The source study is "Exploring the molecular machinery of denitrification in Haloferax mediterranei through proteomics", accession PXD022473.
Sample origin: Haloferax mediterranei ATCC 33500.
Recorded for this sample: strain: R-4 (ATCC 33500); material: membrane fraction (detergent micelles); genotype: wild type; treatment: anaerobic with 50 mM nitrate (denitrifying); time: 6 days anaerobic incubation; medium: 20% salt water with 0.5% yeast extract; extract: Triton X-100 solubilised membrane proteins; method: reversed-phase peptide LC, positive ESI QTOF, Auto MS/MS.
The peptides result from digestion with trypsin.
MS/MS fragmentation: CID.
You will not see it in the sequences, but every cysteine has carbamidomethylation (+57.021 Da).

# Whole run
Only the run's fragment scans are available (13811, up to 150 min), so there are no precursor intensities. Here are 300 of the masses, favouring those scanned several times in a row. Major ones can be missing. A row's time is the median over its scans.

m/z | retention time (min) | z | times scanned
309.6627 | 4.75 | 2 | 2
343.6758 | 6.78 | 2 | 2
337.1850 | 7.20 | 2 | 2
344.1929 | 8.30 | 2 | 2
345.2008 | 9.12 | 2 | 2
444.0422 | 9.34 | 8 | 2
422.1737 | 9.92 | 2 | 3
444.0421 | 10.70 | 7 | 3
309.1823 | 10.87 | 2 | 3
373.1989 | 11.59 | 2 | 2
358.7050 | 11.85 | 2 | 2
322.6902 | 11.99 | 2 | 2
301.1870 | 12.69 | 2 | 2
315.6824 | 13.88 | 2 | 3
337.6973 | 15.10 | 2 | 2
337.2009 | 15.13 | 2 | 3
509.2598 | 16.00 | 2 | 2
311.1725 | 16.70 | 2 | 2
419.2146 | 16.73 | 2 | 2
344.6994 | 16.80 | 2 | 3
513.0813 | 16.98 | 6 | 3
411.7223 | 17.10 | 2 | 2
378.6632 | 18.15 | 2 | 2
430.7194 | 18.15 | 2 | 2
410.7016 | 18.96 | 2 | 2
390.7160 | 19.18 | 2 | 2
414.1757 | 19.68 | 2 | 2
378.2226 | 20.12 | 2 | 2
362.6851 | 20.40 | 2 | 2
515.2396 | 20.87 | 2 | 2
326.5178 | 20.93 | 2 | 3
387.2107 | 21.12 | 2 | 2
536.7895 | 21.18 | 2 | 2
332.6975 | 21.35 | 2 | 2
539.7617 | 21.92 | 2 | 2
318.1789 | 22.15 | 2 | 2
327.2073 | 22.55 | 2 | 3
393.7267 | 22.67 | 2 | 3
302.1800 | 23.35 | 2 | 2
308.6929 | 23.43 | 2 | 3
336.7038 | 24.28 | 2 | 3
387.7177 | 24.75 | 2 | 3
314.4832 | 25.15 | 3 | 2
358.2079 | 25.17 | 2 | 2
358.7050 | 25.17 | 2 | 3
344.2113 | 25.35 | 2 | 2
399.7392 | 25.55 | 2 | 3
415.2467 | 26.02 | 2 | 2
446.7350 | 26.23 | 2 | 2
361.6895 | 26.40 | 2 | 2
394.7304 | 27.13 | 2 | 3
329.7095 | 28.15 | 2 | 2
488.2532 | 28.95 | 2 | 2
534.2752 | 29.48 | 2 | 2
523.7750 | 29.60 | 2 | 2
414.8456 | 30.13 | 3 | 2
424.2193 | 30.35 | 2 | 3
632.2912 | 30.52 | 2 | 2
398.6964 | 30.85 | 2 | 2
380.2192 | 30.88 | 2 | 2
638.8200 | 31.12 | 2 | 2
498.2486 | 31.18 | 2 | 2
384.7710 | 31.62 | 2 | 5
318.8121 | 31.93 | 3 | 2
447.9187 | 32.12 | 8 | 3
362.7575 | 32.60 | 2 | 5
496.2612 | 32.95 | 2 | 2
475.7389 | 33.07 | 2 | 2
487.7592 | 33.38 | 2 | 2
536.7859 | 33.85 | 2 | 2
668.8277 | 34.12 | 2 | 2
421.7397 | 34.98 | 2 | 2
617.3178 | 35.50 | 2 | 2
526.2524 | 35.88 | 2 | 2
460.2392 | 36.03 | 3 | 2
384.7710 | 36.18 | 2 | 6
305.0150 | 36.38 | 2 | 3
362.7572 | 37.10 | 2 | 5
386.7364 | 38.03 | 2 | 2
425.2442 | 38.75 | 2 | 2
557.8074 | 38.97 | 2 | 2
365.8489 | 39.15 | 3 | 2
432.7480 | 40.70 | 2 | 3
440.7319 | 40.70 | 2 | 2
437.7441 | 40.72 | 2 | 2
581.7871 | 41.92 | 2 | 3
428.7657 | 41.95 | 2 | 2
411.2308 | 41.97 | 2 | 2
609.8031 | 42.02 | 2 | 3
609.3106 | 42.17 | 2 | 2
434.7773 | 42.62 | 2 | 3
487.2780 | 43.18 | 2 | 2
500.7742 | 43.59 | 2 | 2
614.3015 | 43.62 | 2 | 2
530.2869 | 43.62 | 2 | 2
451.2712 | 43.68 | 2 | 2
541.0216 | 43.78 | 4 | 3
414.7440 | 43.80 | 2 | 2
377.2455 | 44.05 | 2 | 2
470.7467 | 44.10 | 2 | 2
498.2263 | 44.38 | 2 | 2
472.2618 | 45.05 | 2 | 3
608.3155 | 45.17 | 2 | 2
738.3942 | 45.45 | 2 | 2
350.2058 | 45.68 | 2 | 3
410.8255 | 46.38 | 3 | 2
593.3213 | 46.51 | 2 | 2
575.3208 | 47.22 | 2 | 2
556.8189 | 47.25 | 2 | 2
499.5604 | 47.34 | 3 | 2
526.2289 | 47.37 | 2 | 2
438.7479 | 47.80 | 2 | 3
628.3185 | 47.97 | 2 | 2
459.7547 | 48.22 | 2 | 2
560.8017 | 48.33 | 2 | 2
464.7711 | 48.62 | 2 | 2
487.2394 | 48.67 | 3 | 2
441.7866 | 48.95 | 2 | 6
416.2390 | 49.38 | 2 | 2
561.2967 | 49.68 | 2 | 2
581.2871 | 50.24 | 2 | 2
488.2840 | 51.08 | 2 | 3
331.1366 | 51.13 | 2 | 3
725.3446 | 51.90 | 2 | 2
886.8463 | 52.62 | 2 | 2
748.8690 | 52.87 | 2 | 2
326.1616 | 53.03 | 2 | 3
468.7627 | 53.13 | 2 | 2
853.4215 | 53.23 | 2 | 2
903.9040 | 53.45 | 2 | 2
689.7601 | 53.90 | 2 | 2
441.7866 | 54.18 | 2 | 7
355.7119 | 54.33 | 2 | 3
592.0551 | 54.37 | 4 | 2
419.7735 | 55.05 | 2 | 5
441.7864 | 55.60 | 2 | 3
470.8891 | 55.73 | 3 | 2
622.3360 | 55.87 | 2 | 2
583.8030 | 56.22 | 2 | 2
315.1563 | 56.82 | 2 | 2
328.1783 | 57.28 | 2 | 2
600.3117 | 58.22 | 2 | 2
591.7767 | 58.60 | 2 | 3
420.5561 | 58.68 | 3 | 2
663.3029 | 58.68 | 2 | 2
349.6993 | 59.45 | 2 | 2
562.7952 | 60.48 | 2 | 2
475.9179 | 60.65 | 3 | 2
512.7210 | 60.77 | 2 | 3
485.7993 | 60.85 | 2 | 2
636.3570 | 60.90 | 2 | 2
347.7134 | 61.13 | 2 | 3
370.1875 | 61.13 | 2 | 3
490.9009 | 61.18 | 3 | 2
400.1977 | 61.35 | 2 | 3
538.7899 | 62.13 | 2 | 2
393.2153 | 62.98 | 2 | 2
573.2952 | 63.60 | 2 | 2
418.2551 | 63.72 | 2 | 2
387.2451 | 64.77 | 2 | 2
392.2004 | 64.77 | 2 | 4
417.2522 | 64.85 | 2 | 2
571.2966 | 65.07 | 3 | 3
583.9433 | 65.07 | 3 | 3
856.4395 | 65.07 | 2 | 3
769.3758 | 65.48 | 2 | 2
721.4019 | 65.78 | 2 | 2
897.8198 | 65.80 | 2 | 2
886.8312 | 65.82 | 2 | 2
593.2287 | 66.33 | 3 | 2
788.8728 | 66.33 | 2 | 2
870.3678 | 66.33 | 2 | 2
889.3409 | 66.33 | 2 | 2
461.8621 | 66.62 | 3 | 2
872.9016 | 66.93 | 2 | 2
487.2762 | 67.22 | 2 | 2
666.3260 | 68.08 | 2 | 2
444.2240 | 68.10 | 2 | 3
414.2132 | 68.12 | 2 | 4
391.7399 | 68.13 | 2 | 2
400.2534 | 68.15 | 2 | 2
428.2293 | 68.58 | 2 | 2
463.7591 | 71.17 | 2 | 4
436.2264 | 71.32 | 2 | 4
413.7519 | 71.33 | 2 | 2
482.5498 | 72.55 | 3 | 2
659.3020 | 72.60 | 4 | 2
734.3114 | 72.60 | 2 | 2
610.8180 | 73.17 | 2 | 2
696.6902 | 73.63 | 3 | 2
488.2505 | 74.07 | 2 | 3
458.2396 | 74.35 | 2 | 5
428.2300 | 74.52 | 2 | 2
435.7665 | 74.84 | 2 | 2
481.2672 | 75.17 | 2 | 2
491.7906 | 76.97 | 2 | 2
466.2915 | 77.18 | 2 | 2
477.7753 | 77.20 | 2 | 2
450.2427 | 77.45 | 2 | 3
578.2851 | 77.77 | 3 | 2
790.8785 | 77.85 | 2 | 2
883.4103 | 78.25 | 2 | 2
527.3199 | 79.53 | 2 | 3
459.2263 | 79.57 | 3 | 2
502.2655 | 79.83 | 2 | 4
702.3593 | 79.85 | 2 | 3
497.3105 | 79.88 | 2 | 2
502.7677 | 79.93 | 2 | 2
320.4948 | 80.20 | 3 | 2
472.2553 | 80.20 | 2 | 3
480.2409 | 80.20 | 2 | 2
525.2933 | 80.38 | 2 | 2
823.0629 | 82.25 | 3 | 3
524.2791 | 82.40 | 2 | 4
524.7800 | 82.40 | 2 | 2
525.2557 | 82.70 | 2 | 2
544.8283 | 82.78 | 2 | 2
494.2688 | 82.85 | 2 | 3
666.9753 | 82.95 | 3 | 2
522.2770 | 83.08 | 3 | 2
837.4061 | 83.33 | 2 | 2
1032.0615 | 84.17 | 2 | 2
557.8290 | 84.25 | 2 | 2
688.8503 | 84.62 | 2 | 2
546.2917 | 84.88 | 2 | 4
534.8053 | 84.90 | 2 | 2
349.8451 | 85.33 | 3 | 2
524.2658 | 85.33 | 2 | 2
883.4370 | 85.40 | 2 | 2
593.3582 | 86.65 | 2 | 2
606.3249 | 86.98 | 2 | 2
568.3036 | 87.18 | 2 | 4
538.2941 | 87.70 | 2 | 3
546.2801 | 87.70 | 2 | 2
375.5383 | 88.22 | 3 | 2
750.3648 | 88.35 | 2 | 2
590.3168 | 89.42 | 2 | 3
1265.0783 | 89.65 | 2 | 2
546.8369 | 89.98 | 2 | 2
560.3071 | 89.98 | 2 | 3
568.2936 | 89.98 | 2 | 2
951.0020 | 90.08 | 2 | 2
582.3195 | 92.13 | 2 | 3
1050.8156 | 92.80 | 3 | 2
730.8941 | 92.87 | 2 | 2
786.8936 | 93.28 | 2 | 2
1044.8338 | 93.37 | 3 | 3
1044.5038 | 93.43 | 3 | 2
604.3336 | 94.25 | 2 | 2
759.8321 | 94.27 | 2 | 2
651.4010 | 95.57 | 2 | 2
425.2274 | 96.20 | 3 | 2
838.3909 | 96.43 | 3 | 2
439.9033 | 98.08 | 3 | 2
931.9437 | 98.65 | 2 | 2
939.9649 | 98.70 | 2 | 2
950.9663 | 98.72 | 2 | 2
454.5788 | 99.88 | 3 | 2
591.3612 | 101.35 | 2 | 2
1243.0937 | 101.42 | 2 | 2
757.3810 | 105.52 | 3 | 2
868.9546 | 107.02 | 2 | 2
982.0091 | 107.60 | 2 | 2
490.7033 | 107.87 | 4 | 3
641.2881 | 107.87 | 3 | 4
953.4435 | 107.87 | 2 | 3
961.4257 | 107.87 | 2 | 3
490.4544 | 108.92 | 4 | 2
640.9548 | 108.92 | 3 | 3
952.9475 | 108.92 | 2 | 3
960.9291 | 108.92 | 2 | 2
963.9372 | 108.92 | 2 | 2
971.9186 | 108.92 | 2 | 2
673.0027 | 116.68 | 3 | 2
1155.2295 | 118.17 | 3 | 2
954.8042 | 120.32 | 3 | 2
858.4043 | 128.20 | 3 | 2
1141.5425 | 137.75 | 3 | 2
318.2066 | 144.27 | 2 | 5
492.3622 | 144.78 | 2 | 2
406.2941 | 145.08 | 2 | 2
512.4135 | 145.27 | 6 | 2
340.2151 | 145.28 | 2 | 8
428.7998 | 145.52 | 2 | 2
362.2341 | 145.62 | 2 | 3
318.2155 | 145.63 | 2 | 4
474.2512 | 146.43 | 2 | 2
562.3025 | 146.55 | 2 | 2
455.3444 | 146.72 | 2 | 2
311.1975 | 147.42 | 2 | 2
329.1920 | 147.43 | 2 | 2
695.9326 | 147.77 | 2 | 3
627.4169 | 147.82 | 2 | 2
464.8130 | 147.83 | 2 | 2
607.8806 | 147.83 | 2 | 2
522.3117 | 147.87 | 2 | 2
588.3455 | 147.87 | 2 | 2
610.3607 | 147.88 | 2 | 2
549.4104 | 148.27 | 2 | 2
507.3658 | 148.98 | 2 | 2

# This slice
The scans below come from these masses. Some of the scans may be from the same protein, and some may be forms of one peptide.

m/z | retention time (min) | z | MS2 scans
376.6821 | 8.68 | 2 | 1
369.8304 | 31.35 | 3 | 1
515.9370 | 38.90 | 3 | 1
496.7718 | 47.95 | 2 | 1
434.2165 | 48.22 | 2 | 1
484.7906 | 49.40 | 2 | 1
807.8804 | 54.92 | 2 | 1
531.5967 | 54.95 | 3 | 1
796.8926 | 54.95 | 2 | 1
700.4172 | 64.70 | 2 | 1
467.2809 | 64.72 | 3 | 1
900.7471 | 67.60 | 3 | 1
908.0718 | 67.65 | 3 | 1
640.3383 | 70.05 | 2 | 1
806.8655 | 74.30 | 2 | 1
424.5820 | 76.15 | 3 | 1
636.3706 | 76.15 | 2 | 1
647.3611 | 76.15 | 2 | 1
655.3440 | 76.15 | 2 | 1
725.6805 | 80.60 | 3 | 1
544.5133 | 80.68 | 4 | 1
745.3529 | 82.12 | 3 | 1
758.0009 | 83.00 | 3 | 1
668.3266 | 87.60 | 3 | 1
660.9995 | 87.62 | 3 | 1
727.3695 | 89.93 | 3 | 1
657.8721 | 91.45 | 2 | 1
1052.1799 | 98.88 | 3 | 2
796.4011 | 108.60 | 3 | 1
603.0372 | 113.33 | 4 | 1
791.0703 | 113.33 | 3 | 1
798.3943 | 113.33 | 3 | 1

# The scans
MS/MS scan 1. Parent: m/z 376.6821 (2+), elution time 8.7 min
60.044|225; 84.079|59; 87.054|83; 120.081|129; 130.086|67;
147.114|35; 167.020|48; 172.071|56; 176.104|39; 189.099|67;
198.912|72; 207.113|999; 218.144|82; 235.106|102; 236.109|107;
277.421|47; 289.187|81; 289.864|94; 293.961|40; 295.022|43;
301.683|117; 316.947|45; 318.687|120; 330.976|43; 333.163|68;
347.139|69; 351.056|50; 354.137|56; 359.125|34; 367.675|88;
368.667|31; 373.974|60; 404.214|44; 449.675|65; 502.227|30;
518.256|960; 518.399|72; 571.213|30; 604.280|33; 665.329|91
Peaks accounted for:
60.04  a1
87.05  N immonium
120.08  F immonium
130.09  y1-NH3
147.11  y1
207.11  a2
235.11  b2
289.19  y3
333.16  y6^2+
367.68  prec-H2O^2+
404.21  y4
518.26  y5
665.33  y6
Putative IDs:
1) SFNDAAK: 98%

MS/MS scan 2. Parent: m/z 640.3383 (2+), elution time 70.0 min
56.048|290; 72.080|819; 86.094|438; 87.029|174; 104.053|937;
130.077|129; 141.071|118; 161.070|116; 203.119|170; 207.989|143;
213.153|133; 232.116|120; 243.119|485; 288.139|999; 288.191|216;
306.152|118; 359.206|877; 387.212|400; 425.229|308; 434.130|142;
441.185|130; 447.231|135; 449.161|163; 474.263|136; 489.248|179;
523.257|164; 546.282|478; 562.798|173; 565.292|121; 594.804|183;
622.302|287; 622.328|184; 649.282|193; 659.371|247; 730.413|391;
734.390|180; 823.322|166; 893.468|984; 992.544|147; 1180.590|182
Peaks accounted for:
72.08  V immonium
86.09  L/I immonium
104.05  M immonium
288.14  b3
387.21  b4
546.28  y6
659.37  y7
730.41  y8
734.39  b7
893.47  y9
992.54  y10
1180.59  y12
Putative IDs:
1) VGMVYALGGLGDK: 99%

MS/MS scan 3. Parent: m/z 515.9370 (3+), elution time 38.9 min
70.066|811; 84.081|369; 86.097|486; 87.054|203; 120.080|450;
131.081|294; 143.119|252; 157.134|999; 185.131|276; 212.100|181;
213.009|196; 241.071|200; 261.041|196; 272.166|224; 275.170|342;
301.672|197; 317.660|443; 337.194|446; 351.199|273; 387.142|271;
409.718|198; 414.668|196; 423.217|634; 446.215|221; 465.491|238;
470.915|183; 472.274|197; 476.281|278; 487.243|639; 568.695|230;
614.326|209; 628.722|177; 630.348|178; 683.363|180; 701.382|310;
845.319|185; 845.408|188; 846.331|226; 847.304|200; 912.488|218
Peaks accounted for:
70.07  P immonium
84.08  K-NH3 immonium
86.10  L/I immonium
87.05  N immonium
120.08  F immonium
131.08  a2
275.17  y2
317.66  y5^2+
351.20  b7^2+
423.22  y7^2+
472.27  LKET internal
487.24  y4
630.35  b6
683.36  b7-H2O
701.38  b7
845.41  y7
912.49  b9
Putative IDs:
1) SALKETAPNFPDQK: 90%

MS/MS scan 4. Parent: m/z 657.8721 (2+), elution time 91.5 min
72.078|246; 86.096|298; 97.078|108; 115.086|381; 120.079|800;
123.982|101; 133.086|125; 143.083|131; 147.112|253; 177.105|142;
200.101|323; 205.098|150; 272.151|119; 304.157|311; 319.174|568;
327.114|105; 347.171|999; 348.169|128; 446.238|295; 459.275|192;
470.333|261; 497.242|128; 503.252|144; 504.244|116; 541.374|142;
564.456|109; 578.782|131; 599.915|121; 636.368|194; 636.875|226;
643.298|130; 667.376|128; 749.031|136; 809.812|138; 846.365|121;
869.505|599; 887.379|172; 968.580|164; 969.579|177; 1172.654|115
Peaks accounted for:
72.08  V immonium
86.10  L/I immonium
115.09  a1
120.08  F immonium
143.08  b1
147.11  y1
200.10  b2
205.10  GF internal
319.17  a3
347.17  b3
446.24  b4
470.33  y4
503.25  b5
541.37  y5
869.51  y9
968.58  y10
969.58  y10 M+1
1172.65  y12
Putative IDs:
1) [Carbamyl]-VGFVGGVDAPLIK: 90%

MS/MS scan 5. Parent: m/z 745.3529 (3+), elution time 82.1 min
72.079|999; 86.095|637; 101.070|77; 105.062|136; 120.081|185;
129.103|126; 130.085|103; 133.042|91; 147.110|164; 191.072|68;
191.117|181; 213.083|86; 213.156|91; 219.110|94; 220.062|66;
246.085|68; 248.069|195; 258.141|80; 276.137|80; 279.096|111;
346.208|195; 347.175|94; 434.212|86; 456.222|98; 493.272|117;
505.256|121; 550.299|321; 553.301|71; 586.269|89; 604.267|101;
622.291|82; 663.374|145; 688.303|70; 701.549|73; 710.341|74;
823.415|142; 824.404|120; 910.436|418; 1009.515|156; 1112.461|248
Peaks accounted for:
72.08  V immonium
86.10  L/I immonium
101.07  Q immonium
120.08  F immonium
129.10  y1-H2O
130.09  y1-NH3
133.04  C(cam) immonium
147.11  y1
191.12  a2
219.11  b2
248.07  SC internal
258.14  y2-NH3
276.14  GFA internal
279.10  DY internal
346.21  y3
347.18  b3
434.21  b4
493.27  y4
505.26  y9^2+
550.30  y5
604.27  b6-H2O
622.29  b6
663.37  y6
823.42  y7
910.44  y8
1009.52  y9
1112.46  b10
Putative IDs:
1) FAQSTSPDYDLVSCIGFAQK: 99%

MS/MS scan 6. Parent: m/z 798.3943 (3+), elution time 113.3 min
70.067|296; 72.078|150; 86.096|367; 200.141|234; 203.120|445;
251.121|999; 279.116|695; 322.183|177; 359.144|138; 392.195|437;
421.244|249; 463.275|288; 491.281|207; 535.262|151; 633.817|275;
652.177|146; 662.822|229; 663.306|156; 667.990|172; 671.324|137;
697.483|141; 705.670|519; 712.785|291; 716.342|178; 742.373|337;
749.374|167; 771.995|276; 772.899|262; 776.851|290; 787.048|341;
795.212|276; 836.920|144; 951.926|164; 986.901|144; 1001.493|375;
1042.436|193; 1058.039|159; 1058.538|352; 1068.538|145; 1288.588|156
Peaks accounted for:
70.07  P immonium
72.08  V immonium
86.10  L/I immonium
251.12  a2
279.12  b2
322.18  y2
392.20  b3
716.34  y12^2+
742.37  y6
749.37  y19^3+
772.90  y13^2+
776.85  b13^2+
836.92  y14^2+
1001.49  y17^2+
1058.04  y18^2+
1058.54  y18^2+ M+1
Putative IDs:
1) FMLVDDKLPELDNVASYVFR, carrying a sodium ion in place of a proton (+21.982 Da) at an undetermined site: 40%
2) other: 60%

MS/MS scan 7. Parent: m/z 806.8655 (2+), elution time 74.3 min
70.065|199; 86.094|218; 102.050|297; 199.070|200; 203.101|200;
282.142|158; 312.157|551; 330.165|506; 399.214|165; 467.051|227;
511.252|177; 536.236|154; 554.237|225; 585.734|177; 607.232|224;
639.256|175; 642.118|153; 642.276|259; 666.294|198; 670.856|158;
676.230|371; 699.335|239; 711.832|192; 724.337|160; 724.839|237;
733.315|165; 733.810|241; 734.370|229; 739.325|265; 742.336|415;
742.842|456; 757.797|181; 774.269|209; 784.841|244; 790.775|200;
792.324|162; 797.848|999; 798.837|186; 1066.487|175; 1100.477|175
Peaks accounted for: -
Putative IDs: not identified

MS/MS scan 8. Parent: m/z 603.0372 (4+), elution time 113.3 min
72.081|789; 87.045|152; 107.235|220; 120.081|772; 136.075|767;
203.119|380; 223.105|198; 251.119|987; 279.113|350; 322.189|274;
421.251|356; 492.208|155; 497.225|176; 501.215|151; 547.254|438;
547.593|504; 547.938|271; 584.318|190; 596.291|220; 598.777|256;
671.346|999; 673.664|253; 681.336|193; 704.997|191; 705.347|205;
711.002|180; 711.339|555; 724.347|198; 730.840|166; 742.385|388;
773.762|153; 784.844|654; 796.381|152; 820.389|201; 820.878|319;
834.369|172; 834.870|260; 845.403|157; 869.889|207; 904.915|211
Peaks accounted for:
72.08  V immonium
120.08  F immonium
136.08  Y immonium
251.12  a2
279.11  b2
322.19  y2
421.25  y3
584.32  y4
598.78  prec-NH3^4+
671.35  y5
711.00  y18^3+
742.39  y6
784.84  b13^2+
834.37  b14^2+
834.87  b14^2+ M+1
869.89  b15^2+
904.92  b16-NH3^2+
Putative IDs:
1) FMLVDDKLPELDNVASYVFR and a calcium ion in place of two protons (+37.947 Da), position not fixed by the fragments: 40%
2) other: 60%

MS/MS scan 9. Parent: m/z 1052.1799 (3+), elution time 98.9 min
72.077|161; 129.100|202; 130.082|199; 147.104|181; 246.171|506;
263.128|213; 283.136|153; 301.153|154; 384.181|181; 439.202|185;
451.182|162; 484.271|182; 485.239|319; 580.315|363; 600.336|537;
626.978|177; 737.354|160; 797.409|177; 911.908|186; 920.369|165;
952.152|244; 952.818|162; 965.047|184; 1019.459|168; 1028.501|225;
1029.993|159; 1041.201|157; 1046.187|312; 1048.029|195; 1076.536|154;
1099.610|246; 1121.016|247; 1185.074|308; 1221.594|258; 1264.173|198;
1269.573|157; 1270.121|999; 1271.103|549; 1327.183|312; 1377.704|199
Peaks accounted for:
301.15  b4
451.18  GLEE[Cation:Na] internal
485.24  b6-H2O
600.34  y5
1046.19  prec-H2O^3+
1099.61  y10
1185.07  y22^2+
1270.12  y24^2+
Putative IDs:
1) GGSVTTLGLEEDGIAAVYGNELGSEIPQEVK with a sodium ion in place of a proton (+21.982 Da); the site is not settled: 40%
2) other: 60%

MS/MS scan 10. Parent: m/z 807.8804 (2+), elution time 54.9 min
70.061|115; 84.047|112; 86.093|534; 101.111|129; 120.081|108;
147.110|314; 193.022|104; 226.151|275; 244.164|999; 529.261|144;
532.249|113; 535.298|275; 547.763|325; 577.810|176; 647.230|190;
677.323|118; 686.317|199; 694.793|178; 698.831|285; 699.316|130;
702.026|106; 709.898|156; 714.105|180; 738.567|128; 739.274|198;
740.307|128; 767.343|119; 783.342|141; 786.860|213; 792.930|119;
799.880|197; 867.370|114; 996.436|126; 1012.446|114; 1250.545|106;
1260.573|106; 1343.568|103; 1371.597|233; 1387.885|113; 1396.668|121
Peaks accounted for: -
Putative IDs: unidentified

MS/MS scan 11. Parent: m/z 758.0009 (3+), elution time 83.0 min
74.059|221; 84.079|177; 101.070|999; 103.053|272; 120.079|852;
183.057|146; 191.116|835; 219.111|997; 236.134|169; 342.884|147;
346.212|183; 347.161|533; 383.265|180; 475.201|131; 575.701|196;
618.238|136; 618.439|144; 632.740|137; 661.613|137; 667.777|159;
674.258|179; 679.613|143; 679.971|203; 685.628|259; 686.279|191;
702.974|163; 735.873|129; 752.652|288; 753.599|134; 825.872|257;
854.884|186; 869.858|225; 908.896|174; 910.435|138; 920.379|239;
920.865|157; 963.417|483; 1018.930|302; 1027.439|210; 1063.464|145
Peaks accounted for: -
Putative IDs: unknown

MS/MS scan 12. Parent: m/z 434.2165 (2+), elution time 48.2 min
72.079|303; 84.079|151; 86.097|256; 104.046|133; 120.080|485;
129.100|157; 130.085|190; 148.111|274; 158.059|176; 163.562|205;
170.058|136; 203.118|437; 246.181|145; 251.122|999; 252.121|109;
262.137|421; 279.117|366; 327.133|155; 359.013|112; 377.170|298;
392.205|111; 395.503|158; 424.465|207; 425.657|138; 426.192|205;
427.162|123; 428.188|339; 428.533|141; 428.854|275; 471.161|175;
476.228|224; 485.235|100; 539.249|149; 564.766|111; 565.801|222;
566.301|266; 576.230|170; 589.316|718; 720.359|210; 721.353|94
Peaks accounted for:
72.08  V immonium
86.10  L/I immonium
120.08  F immonium
130.09  y1-NH3
251.12  a2
262.14  y2
279.12  b2
377.17  y3
392.21  b3
476.23  y4
589.32  y5
720.36  y6
Putative IDs:
1) FMLVDDK: 99%

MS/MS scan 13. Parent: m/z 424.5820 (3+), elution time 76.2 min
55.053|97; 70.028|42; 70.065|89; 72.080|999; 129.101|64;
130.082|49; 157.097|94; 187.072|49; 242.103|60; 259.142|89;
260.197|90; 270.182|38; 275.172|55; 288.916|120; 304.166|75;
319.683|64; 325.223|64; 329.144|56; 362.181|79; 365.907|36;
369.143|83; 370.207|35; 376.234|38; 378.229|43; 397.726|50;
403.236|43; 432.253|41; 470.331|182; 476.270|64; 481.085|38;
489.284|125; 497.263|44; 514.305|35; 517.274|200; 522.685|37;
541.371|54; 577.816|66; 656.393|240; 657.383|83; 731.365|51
Against scan 4, the neutral mass is about 43.01 Da lighter. The peaks in common include scan 4's y4 and y5. Shifted by that mass: scan 4's b2 to 157.10, b3 to 304.17, b4 to 403.24.
Peaks accounted for:
70.07  P immonium
72.08  V immonium
129.10  a2
157.10  b2
187.07  DA internal
260.20  y2
304.17  b3
329.14  GGVD internal
378.23  y7^2+
403.24  b4
470.33  y4
476.27  y10-NH3^2+
517.27  b6
541.37  y5
656.39  y6
731.37  b8
Putative IDs:
1) VGFVGGVDAPLIK: 99%

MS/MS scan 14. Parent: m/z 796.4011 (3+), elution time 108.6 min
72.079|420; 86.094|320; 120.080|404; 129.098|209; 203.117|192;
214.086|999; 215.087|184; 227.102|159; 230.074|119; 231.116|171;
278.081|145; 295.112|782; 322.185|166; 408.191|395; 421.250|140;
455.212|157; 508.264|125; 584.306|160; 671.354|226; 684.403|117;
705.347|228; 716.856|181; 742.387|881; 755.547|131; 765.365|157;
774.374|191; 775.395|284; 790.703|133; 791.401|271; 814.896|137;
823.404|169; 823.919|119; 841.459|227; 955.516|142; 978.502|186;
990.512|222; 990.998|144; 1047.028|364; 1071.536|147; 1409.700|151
Peaks accounted for:
72.08  V immonium
86.09  L/I immonium
120.08  F immonium
227.10  PE internal
295.11  b2
322.19  y2
408.19  b3
421.25  y3
455.21  PELD internal
671.35  y5
705.35  y12^2+
716.86  b12^2+
742.39  y6
765.37  b13-NH3^2+
814.90  b14-NH3^2+
823.40  b14^2+
841.46  y7
955.52  y8
978.50  b8
990.51  y17^2+
1409.70  y12
Putative IDs:
1) FM[Oxidation]LVDDKLPELDNVASYVFR: 90%

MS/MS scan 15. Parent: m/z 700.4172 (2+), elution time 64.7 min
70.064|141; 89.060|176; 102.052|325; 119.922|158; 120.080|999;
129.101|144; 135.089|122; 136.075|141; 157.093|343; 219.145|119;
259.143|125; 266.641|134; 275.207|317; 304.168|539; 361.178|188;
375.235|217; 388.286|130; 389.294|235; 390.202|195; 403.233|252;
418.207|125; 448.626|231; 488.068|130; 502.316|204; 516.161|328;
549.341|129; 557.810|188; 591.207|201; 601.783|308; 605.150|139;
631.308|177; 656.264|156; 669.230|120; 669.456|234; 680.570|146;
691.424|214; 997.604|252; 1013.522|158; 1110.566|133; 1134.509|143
Against scan 13, the neutral mass is about 128.10 Da heavier. Recurring here: scan 13's b3 and b4. Shifted by that mass: scan 13's y2 to 388.29 (y3 here), y5 to 669.46 (y6 here).
Peaks accounted for:
70.06  P immonium
120.08  F immonium
129.10  a2
275.21  y2
304.17  b3
388.29  y3
403.23  b4
669.46  y6
691.42  prec-H2O^2+
997.60  y10
Putative IDs:
1) VGFVGGVDAPLIKK: 90%

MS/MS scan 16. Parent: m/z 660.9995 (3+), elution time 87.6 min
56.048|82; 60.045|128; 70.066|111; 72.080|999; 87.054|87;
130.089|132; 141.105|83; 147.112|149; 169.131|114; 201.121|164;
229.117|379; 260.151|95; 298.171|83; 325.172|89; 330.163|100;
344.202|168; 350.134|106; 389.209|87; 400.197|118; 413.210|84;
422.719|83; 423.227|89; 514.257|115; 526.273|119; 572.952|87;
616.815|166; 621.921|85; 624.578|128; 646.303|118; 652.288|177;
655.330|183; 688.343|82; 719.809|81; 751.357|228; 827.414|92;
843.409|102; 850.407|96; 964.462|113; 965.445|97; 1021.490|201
Peaks accounted for:
60.05  S immonium
70.07  P immonium
72.08  V immonium
87.05  N immonium
130.09  y1-NH3
147.11  y1
201.12  a2
229.12  b2
330.16  b3
423.23  y3
646.30  y12-NH3^2+
652.29  y5
655.33  prec-NH3^3+
751.36  y6
843.41  b8-H2O
964.46  y8
1021.49  y9
Putative IDs:
1) VETPVFTSVGNVVNDEFK: 90%

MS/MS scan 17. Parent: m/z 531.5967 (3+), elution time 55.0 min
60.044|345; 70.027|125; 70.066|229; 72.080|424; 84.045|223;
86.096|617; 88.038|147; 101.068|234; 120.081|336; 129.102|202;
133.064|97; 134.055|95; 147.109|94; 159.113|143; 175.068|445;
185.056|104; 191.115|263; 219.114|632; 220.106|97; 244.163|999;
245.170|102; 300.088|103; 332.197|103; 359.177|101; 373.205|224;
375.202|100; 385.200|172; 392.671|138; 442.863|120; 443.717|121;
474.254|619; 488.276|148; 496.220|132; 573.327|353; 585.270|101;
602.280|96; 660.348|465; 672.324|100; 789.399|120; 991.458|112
Peaks accounted for:
60.04  S immonium
70.07  P immonium
72.08  V immonium
84.05  E-H2O immonium
86.10  L/I immonium
88.04  D immonium
120.08  F immonium
129.10  y1-H2O
191.12  a2
219.11  b2
244.16  y2
332.20  b3
373.21  y3
443.72  y8-NH3^2+
474.25  y4
573.33  y5
660.35  y6
672.32  b7-H2O
Putative IDs:
1) FAIGVDSDQSVTEPK: 99%

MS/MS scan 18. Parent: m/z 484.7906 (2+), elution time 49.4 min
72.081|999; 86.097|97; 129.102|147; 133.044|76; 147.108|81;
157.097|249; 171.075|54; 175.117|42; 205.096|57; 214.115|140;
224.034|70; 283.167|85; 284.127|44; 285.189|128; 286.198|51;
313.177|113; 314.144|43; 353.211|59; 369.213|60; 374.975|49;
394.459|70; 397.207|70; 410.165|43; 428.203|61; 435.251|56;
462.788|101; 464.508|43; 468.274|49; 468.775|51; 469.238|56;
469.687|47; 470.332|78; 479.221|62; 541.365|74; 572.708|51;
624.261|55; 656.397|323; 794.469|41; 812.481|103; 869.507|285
Compared with scan 13, this peptide measures about 303.16 Da lighter. The peaks in common include that scan's b2, y4, y5 and y6. Shifted by that mass: scan 13's b6 to 214.12 (b3 here).
Peaks accounted for:
72.08  V immonium
86.10  L/I immonium
129.10  a2
157.10  b2
214.12  b3
397.21  DAPL internal
435.25  y9^2+
470.33  y4
541.37  y5
656.40  y6
794.47  y8-H2O
812.48  y8
869.51  y9
Putative IDs:
1) VGGVDAPLIK: 99%

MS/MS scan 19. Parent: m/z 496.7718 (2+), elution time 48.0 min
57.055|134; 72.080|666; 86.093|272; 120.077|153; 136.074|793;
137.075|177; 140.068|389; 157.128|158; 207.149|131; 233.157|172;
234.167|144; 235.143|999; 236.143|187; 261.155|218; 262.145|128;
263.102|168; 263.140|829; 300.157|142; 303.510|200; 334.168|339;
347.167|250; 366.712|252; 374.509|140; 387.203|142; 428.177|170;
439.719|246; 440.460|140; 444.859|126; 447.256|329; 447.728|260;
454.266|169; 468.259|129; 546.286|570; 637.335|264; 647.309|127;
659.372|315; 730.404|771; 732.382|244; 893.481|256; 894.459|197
Compared with scan 2, the neutral mass is about 287.13 Da lighter. Recurring here: that scan's y6, y7, y8 and y9. Moved by the same mass: that scan's b7 to 447.26 (b4 here).
Peaks accounted for:
72.08  V immonium
136.07  Y immonium
235.14  a2
262.15  y2
263.14  b2
447.26  b4
546.29  y6
659.37  y7
730.40  y8
893.48  y9
Putative IDs:
1) VYALGGLGDK: 98%

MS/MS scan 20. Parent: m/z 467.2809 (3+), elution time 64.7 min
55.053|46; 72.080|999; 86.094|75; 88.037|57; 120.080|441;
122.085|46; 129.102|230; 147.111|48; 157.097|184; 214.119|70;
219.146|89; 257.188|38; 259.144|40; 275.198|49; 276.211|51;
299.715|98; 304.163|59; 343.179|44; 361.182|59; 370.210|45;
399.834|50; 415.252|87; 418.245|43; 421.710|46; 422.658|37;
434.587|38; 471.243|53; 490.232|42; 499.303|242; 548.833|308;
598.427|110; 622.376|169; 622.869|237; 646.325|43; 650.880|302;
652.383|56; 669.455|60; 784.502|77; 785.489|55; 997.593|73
Same neutral mass as scan 15, in a different charge state and at about the same time. Shared peaks include that scan's b3, y6 and y10.
Peaks accounted for:
72.08  V immonium
86.09  L/I immonium
88.04  D immonium
120.08  F immonium
129.10  a2
147.11  y1
157.10  b2
214.12  VGG internal
299.72  y5^2+
304.16  b3
361.18  GFVG internal
415.25  y12^3+
499.30  y10^2+
548.83  y11^2+
598.43  y5
622.38  y12^2+
650.88  y13^2+
669.46  y6
784.50  y7
997.59  y10
Putative IDs:
1) VGFVGGVDAPLIKK: 99%

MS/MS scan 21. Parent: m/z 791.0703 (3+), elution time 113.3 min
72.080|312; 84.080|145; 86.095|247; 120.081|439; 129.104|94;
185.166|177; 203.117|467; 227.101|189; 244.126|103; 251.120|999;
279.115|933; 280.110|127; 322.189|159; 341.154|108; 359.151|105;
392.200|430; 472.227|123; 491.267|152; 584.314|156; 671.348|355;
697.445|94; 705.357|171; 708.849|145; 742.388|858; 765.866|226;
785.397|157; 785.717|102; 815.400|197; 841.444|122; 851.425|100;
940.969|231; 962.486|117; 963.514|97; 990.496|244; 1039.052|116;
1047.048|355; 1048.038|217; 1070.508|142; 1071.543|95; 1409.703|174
Compared with scan 14, this peptide measures about 15.99 Da lighter. Shared peaks include scan 14's y2, y5, y6, y7, y12, y12^2+ and y17^2+. Shifted by that mass, divided by the ion's charge: scan 14's b2 to 279.12, b3 to 392.20, b12^2+ to 708.85, b14^2+ to 815.40.
Peaks accounted for:
72.08  V immonium
84.08  K-NH3 immonium
86.10  L/I immonium
120.08  F immonium
227.10  PE internal
251.12  a2
279.12  b2
322.19  y2
392.20  b3
491.27  b4
584.31  y4
671.35  y5
705.36  y12^2+
708.85  b12^2+
742.39  y6
765.87  b13^2+
785.40  prec-NH3^3+
815.40  b14^2+
841.44  y7
940.97  y16^2+
962.49  b8
990.50  y17^2+
1047.05  y18^2+
1070.51  y9
1409.70  y12
Putative IDs:
1) FMLVDDKLPELDNVASYVFR: 99%

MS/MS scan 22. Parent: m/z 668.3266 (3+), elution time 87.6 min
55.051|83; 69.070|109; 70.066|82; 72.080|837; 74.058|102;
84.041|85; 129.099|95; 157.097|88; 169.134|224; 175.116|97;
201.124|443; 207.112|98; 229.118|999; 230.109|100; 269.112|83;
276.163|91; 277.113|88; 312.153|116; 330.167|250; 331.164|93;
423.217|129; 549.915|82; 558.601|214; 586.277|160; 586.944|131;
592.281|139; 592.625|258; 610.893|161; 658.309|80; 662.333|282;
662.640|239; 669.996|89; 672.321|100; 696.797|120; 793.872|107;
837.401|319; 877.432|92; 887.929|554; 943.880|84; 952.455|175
Peaks accounted for:
70.07  P immonium
72.08  V immonium
74.06  T immonium
157.10  VG internal
201.12  a2
229.12  b2
312.15  b3-H2O
330.17  b3
423.22  y3
662.33  prec-H2O^3+
837.40  y15^2+
887.93  y16^2+
952.46  y17^2+
Putative IDs:
1) VETPVFTSVGNVVNDEFK plus a sodium ion in place of a proton (+21.982 Da), site not determined: 30%
2) other: 70%

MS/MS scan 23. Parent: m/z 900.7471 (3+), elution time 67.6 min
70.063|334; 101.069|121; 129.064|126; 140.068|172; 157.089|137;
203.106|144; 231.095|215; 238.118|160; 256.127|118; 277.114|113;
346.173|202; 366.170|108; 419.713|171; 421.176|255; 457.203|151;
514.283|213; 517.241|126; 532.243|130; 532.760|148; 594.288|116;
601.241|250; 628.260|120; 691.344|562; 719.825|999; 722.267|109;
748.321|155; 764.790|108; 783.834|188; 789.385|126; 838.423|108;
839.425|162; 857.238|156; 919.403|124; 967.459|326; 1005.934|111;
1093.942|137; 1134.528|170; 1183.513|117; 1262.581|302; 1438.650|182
Peaks accounted for:
70.06  P immonium
101.07  Q immonium
203.11  a2
231.10  b2
238.12  PSA-H2O internal
256.13  PSA internal
277.11  EF internal
346.17  y5^2+
419.71  y6^2+
457.20  QEAQ internal
514.28  b5
517.24  PQYQ internal
594.29  y4
601.24  PSASEE internal
691.34  y5
719.83  y12^2+
838.42  y6
967.46  y7
1134.53  b10
1183.51  y9
1262.58  b11
1438.65  y12
Putative IDs:
1) TELGIEYQEAQPSASEEFPQYQR: 90%

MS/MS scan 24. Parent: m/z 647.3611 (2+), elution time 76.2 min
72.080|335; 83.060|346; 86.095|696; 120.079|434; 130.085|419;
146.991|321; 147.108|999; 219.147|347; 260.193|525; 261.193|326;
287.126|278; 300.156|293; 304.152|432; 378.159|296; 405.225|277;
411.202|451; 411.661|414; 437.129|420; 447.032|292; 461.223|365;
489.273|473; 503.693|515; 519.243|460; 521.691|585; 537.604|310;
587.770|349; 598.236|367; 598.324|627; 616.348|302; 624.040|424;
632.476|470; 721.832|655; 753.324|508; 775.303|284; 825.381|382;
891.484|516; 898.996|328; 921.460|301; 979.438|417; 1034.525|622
Peaks accounted for: -
Putative IDs: unidentified

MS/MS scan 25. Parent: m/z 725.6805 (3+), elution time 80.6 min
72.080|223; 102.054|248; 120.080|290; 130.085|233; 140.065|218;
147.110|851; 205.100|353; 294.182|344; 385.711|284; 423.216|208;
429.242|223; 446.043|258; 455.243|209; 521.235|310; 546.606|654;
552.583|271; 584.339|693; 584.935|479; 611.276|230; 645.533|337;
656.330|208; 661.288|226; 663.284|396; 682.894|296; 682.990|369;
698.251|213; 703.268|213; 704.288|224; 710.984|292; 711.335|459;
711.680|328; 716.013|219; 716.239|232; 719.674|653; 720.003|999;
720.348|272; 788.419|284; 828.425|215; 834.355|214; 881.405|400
Peaks accounted for: -
Putative IDs: none found

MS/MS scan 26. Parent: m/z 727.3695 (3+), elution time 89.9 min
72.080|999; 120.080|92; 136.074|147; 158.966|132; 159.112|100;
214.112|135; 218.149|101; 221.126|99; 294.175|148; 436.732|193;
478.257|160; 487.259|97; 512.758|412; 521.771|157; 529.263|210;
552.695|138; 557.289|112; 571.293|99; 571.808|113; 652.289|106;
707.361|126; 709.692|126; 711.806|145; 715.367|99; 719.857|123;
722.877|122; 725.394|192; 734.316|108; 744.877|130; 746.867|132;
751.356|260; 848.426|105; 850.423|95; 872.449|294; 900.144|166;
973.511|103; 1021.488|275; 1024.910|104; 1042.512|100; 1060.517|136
Peaks accounted for:
72.08  V immonium
120.08  F immonium
294.18  y2
436.73  b7^2+
478.26  b8-H2O^2+
487.26  b8^2+
521.77  b9-H2O^2+
529.26  b4
571.29  b10-H2O^2+
652.29  y5
715.37  b13^2+
719.86  y13-NH3^2+
725.39  b6
734.32  y6-NH3
751.36  y6
850.42  y7
872.45  b7
973.51  b8
1021.49  y9
1042.51  b9-H2O
1060.52  b9
Putative IDs:
1) [Carbamyl]-RVETPVFTSVGNVVNDEFK: 30%
2) other: 70%

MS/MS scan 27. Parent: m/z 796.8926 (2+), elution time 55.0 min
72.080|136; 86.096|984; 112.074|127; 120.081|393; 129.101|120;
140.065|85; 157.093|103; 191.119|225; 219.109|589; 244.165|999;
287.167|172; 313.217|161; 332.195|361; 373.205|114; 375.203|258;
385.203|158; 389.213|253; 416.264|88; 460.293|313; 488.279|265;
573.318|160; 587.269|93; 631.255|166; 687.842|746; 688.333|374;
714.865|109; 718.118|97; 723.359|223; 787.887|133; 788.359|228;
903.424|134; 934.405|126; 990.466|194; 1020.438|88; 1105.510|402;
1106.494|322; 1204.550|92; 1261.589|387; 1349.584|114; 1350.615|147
The same neutral mass as scan 17, at another charge and at about the same time. Recurring here: that scan's b2, b3, y2, y3 and y5.
Peaks accounted for:
72.08  V immonium
86.10  L/I immonium
120.08  F immonium
129.10  y1-H2O
191.12  a2
219.11  b2
244.17  y2
332.20  b3
373.21  y3
385.20  IGVD internal
389.21  b4
488.28  b5
573.32  y5
687.84  y13^2+
723.36  y14^2+
787.89  prec-H2O^2+
788.36  prec-NH3^2+
903.42  y8
990.47  y9
1020.44  b10
1105.51  y10
1204.55  y11
1261.59  y12
Putative IDs:
1) FAIGVDSDQSVTEPK: 99%

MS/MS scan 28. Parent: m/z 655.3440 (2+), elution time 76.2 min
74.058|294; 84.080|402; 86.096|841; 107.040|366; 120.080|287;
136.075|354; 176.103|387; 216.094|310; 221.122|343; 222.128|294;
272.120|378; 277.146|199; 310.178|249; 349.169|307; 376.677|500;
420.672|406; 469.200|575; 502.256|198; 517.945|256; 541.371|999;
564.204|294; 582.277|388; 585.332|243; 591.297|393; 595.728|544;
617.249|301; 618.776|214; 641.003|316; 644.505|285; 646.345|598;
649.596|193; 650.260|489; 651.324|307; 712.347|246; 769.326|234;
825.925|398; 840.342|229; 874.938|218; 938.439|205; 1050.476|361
Peaks accounted for: -
Putative IDs: none found

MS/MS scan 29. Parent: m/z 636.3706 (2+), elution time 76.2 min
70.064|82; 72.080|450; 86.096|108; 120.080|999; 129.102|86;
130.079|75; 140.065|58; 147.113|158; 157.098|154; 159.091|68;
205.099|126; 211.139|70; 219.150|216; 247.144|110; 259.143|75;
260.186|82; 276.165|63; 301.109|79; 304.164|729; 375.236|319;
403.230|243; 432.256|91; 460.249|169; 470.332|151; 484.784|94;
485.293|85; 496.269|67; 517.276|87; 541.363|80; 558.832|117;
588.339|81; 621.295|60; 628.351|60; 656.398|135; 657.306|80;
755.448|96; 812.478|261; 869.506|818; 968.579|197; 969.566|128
The same neutral mass as scan 13, in a different charge state and at about the same time. The peaks in common include scan 13's b2, b3, b4, b6, y4, y5 and y6.
Peaks accounted for:
70.06  P immonium
72.08  V immonium
86.10  L/I immonium
120.08  F immonium
129.10  a2
147.11  y1
157.10  b2
219.15  FV-CO internal
247.14  FV internal
304.16  b3
375.24  a4
403.23  b4
432.26  a5
460.25  b5
470.33  y4
484.78  y10^2+
517.28  b6
541.36  y5
656.40  y6
812.48  y8
869.51  y9
968.58  y10
Putative IDs:
1) VGFVGGVDAPLIK: 99%

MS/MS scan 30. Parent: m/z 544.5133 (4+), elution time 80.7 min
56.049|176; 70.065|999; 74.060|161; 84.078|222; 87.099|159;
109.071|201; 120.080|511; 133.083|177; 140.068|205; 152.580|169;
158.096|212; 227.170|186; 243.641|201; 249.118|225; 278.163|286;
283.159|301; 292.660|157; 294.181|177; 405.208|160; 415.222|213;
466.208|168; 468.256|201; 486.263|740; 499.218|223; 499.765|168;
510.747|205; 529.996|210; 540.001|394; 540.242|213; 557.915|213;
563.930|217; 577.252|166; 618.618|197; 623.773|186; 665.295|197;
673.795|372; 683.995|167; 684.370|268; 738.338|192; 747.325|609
Peaks accounted for: -
Putative IDs: no reliable match

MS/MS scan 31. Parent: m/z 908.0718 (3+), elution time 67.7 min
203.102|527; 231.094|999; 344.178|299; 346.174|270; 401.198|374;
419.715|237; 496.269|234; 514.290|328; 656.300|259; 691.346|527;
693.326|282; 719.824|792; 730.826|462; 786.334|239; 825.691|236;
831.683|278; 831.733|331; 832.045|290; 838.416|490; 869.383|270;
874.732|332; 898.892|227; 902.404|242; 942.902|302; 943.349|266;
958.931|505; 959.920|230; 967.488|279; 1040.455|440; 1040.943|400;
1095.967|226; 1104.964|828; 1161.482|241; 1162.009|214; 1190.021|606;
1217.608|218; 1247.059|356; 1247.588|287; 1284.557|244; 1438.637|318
Peaks accounted for:
203.10  a2
231.09  b2
344.18  b3
346.17  y5^2+
401.20  b4
419.72  y6^2+
496.27  b5-H2O
514.29  b5
691.35  y5
719.82  y12^2+
838.42  y6
902.40  prec-NH3^3+
958.93  y16^2+
1040.46  y17^2+
1095.97  y18-H2O^2+
1104.96  y18^2+
1190.02  y20^2+
1284.56  b11
1438.64  y12
Putative IDs:
1) TELGIEYQEAQPSASEEFPQYQR, carrying a sodium ion in place of a proton (+21.982 Da) at an undetermined site: 40%
2) other: 60%

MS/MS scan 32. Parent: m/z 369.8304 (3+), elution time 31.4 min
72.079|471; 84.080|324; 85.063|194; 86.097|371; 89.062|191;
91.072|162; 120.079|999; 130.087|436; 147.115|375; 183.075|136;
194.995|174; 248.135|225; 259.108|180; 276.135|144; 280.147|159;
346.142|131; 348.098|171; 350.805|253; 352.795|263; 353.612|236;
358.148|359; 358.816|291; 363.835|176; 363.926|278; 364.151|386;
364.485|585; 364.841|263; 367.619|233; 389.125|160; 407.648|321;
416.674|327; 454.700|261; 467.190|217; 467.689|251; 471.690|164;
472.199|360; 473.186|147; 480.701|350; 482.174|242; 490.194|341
Peaks accounted for: -
Putative IDs: unknown

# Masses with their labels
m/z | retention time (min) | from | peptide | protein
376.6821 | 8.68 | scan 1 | SFNDAAK | ABC transporter (I3R4M5)
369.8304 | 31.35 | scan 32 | not assigned | -
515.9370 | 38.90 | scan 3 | SALKETAPNFPDQK | ABC transporter (I3R4M5)
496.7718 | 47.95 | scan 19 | VYALGGLGDK | ABC transporter (I3R4M5)
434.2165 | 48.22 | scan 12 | FMLVDDK | ABC transporter (I3R4M5)
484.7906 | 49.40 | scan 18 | VGGVDAPLIK | ABC transporter (I3R4M5)
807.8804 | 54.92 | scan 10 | not assigned | -
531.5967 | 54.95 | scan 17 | FAIGVDSDQSVTEPK | ABC transporter (I3R4M5)
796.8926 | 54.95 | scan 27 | FAIGVDSDQSVTEPK | ABC transporter (I3R4M5)
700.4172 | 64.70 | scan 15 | VGFVGGVDAPLIKK | ABC transporter (I3R4M5)
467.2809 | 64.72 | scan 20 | VGFVGGVDAPLIKK | ABC transporter (I3R4M5)
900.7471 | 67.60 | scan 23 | TELGIEYQEAQPSASEEFPQYQR | ABC transporter (I3R4M5)
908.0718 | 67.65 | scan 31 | TELGIEYQEAQPSASEEFPQYQR with a sodium ion in place of a proton (+21.982 Da) (unlocalised) (only a guess) | ABC transporter (I3R4M5), if the peptide is right
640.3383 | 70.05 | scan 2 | VGMVYALGGLGDK | ABC transporter (I3R4M5)
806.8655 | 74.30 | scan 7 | not assigned | -
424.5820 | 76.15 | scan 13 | VGFVGGVDAPLIK | ABC transporter (I3R4M5)
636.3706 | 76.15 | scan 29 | VGFVGGVDAPLIK | ABC transporter (I3R4M5)
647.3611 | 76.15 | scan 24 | not assigned | -
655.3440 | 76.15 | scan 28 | not assigned | -
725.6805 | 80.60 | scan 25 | not assigned | -
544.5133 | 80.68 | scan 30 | not assigned | -
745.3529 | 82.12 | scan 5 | FAQSTSPDYDLVSCIGFAQK | ABC transporter (I3R4M5)
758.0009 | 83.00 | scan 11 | not assigned | -
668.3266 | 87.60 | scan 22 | VETPVFTSVGNVVNDEFK and a sodium ion in place of a proton (+21.982 Da), position not fixed by the fragments (only a guess) | ABC transporter (I3R4M5), if the peptide is right
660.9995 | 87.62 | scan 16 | VETPVFTSVGNVVNDEFK | ABC transporter (I3R4M5)
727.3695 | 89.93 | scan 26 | [Carbamyl]-RVETPVFTSVGNVVNDEFK (only a guess) | ABC transporter (I3R4M5), if the peptide is right
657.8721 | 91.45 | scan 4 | [Carbamyl]-VGFVGGVDAPLIK | ABC transporter (I3R4M5)
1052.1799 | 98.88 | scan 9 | GGSVTTLGLEEDGIAAVYGNELGSEIPQEVK with a sodium ion in place of a proton (+21.982 Da) (unlocalised) (only a guess) | ABC transporter (I3R4M5), if the peptide is right
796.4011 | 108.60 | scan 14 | FM[Oxidation]LVDDKLPELDNVASYVFR | ABC transporter (I3R4M5)
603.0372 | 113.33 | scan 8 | FMLVDDKLPELDNVASYVFR with a calcium ion in place of two protons (+37.947 Da) (unlocalised) (only a guess) | ABC transporter (I3R4M5), if the peptide is right
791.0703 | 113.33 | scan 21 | FMLVDDKLPELDNVASYVFR | ABC transporter (I3R4M5)
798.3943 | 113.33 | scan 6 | FMLVDDKLPELDNVASYVFR and a sodium ion in place of a proton (+21.982 Da), position not fixed by the fragments (only a guess) | ABC transporter (I3R4M5), if the peptide is right

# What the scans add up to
- Scans 1, 2, 3, 4, 5, 12, 13, 14, 15, 16, 17, 18, 19, 20, 21, 23, 27 and 29: 13 peptides of ABC transporter (HFX_1477, I3R4M5). These scans cover residues 58-77, 85-107, 109-162, 196-209, 277-291 and 304-321 of its 374 residues. Scans 6, 8, 9, 22, 26 and 31 may belong here too.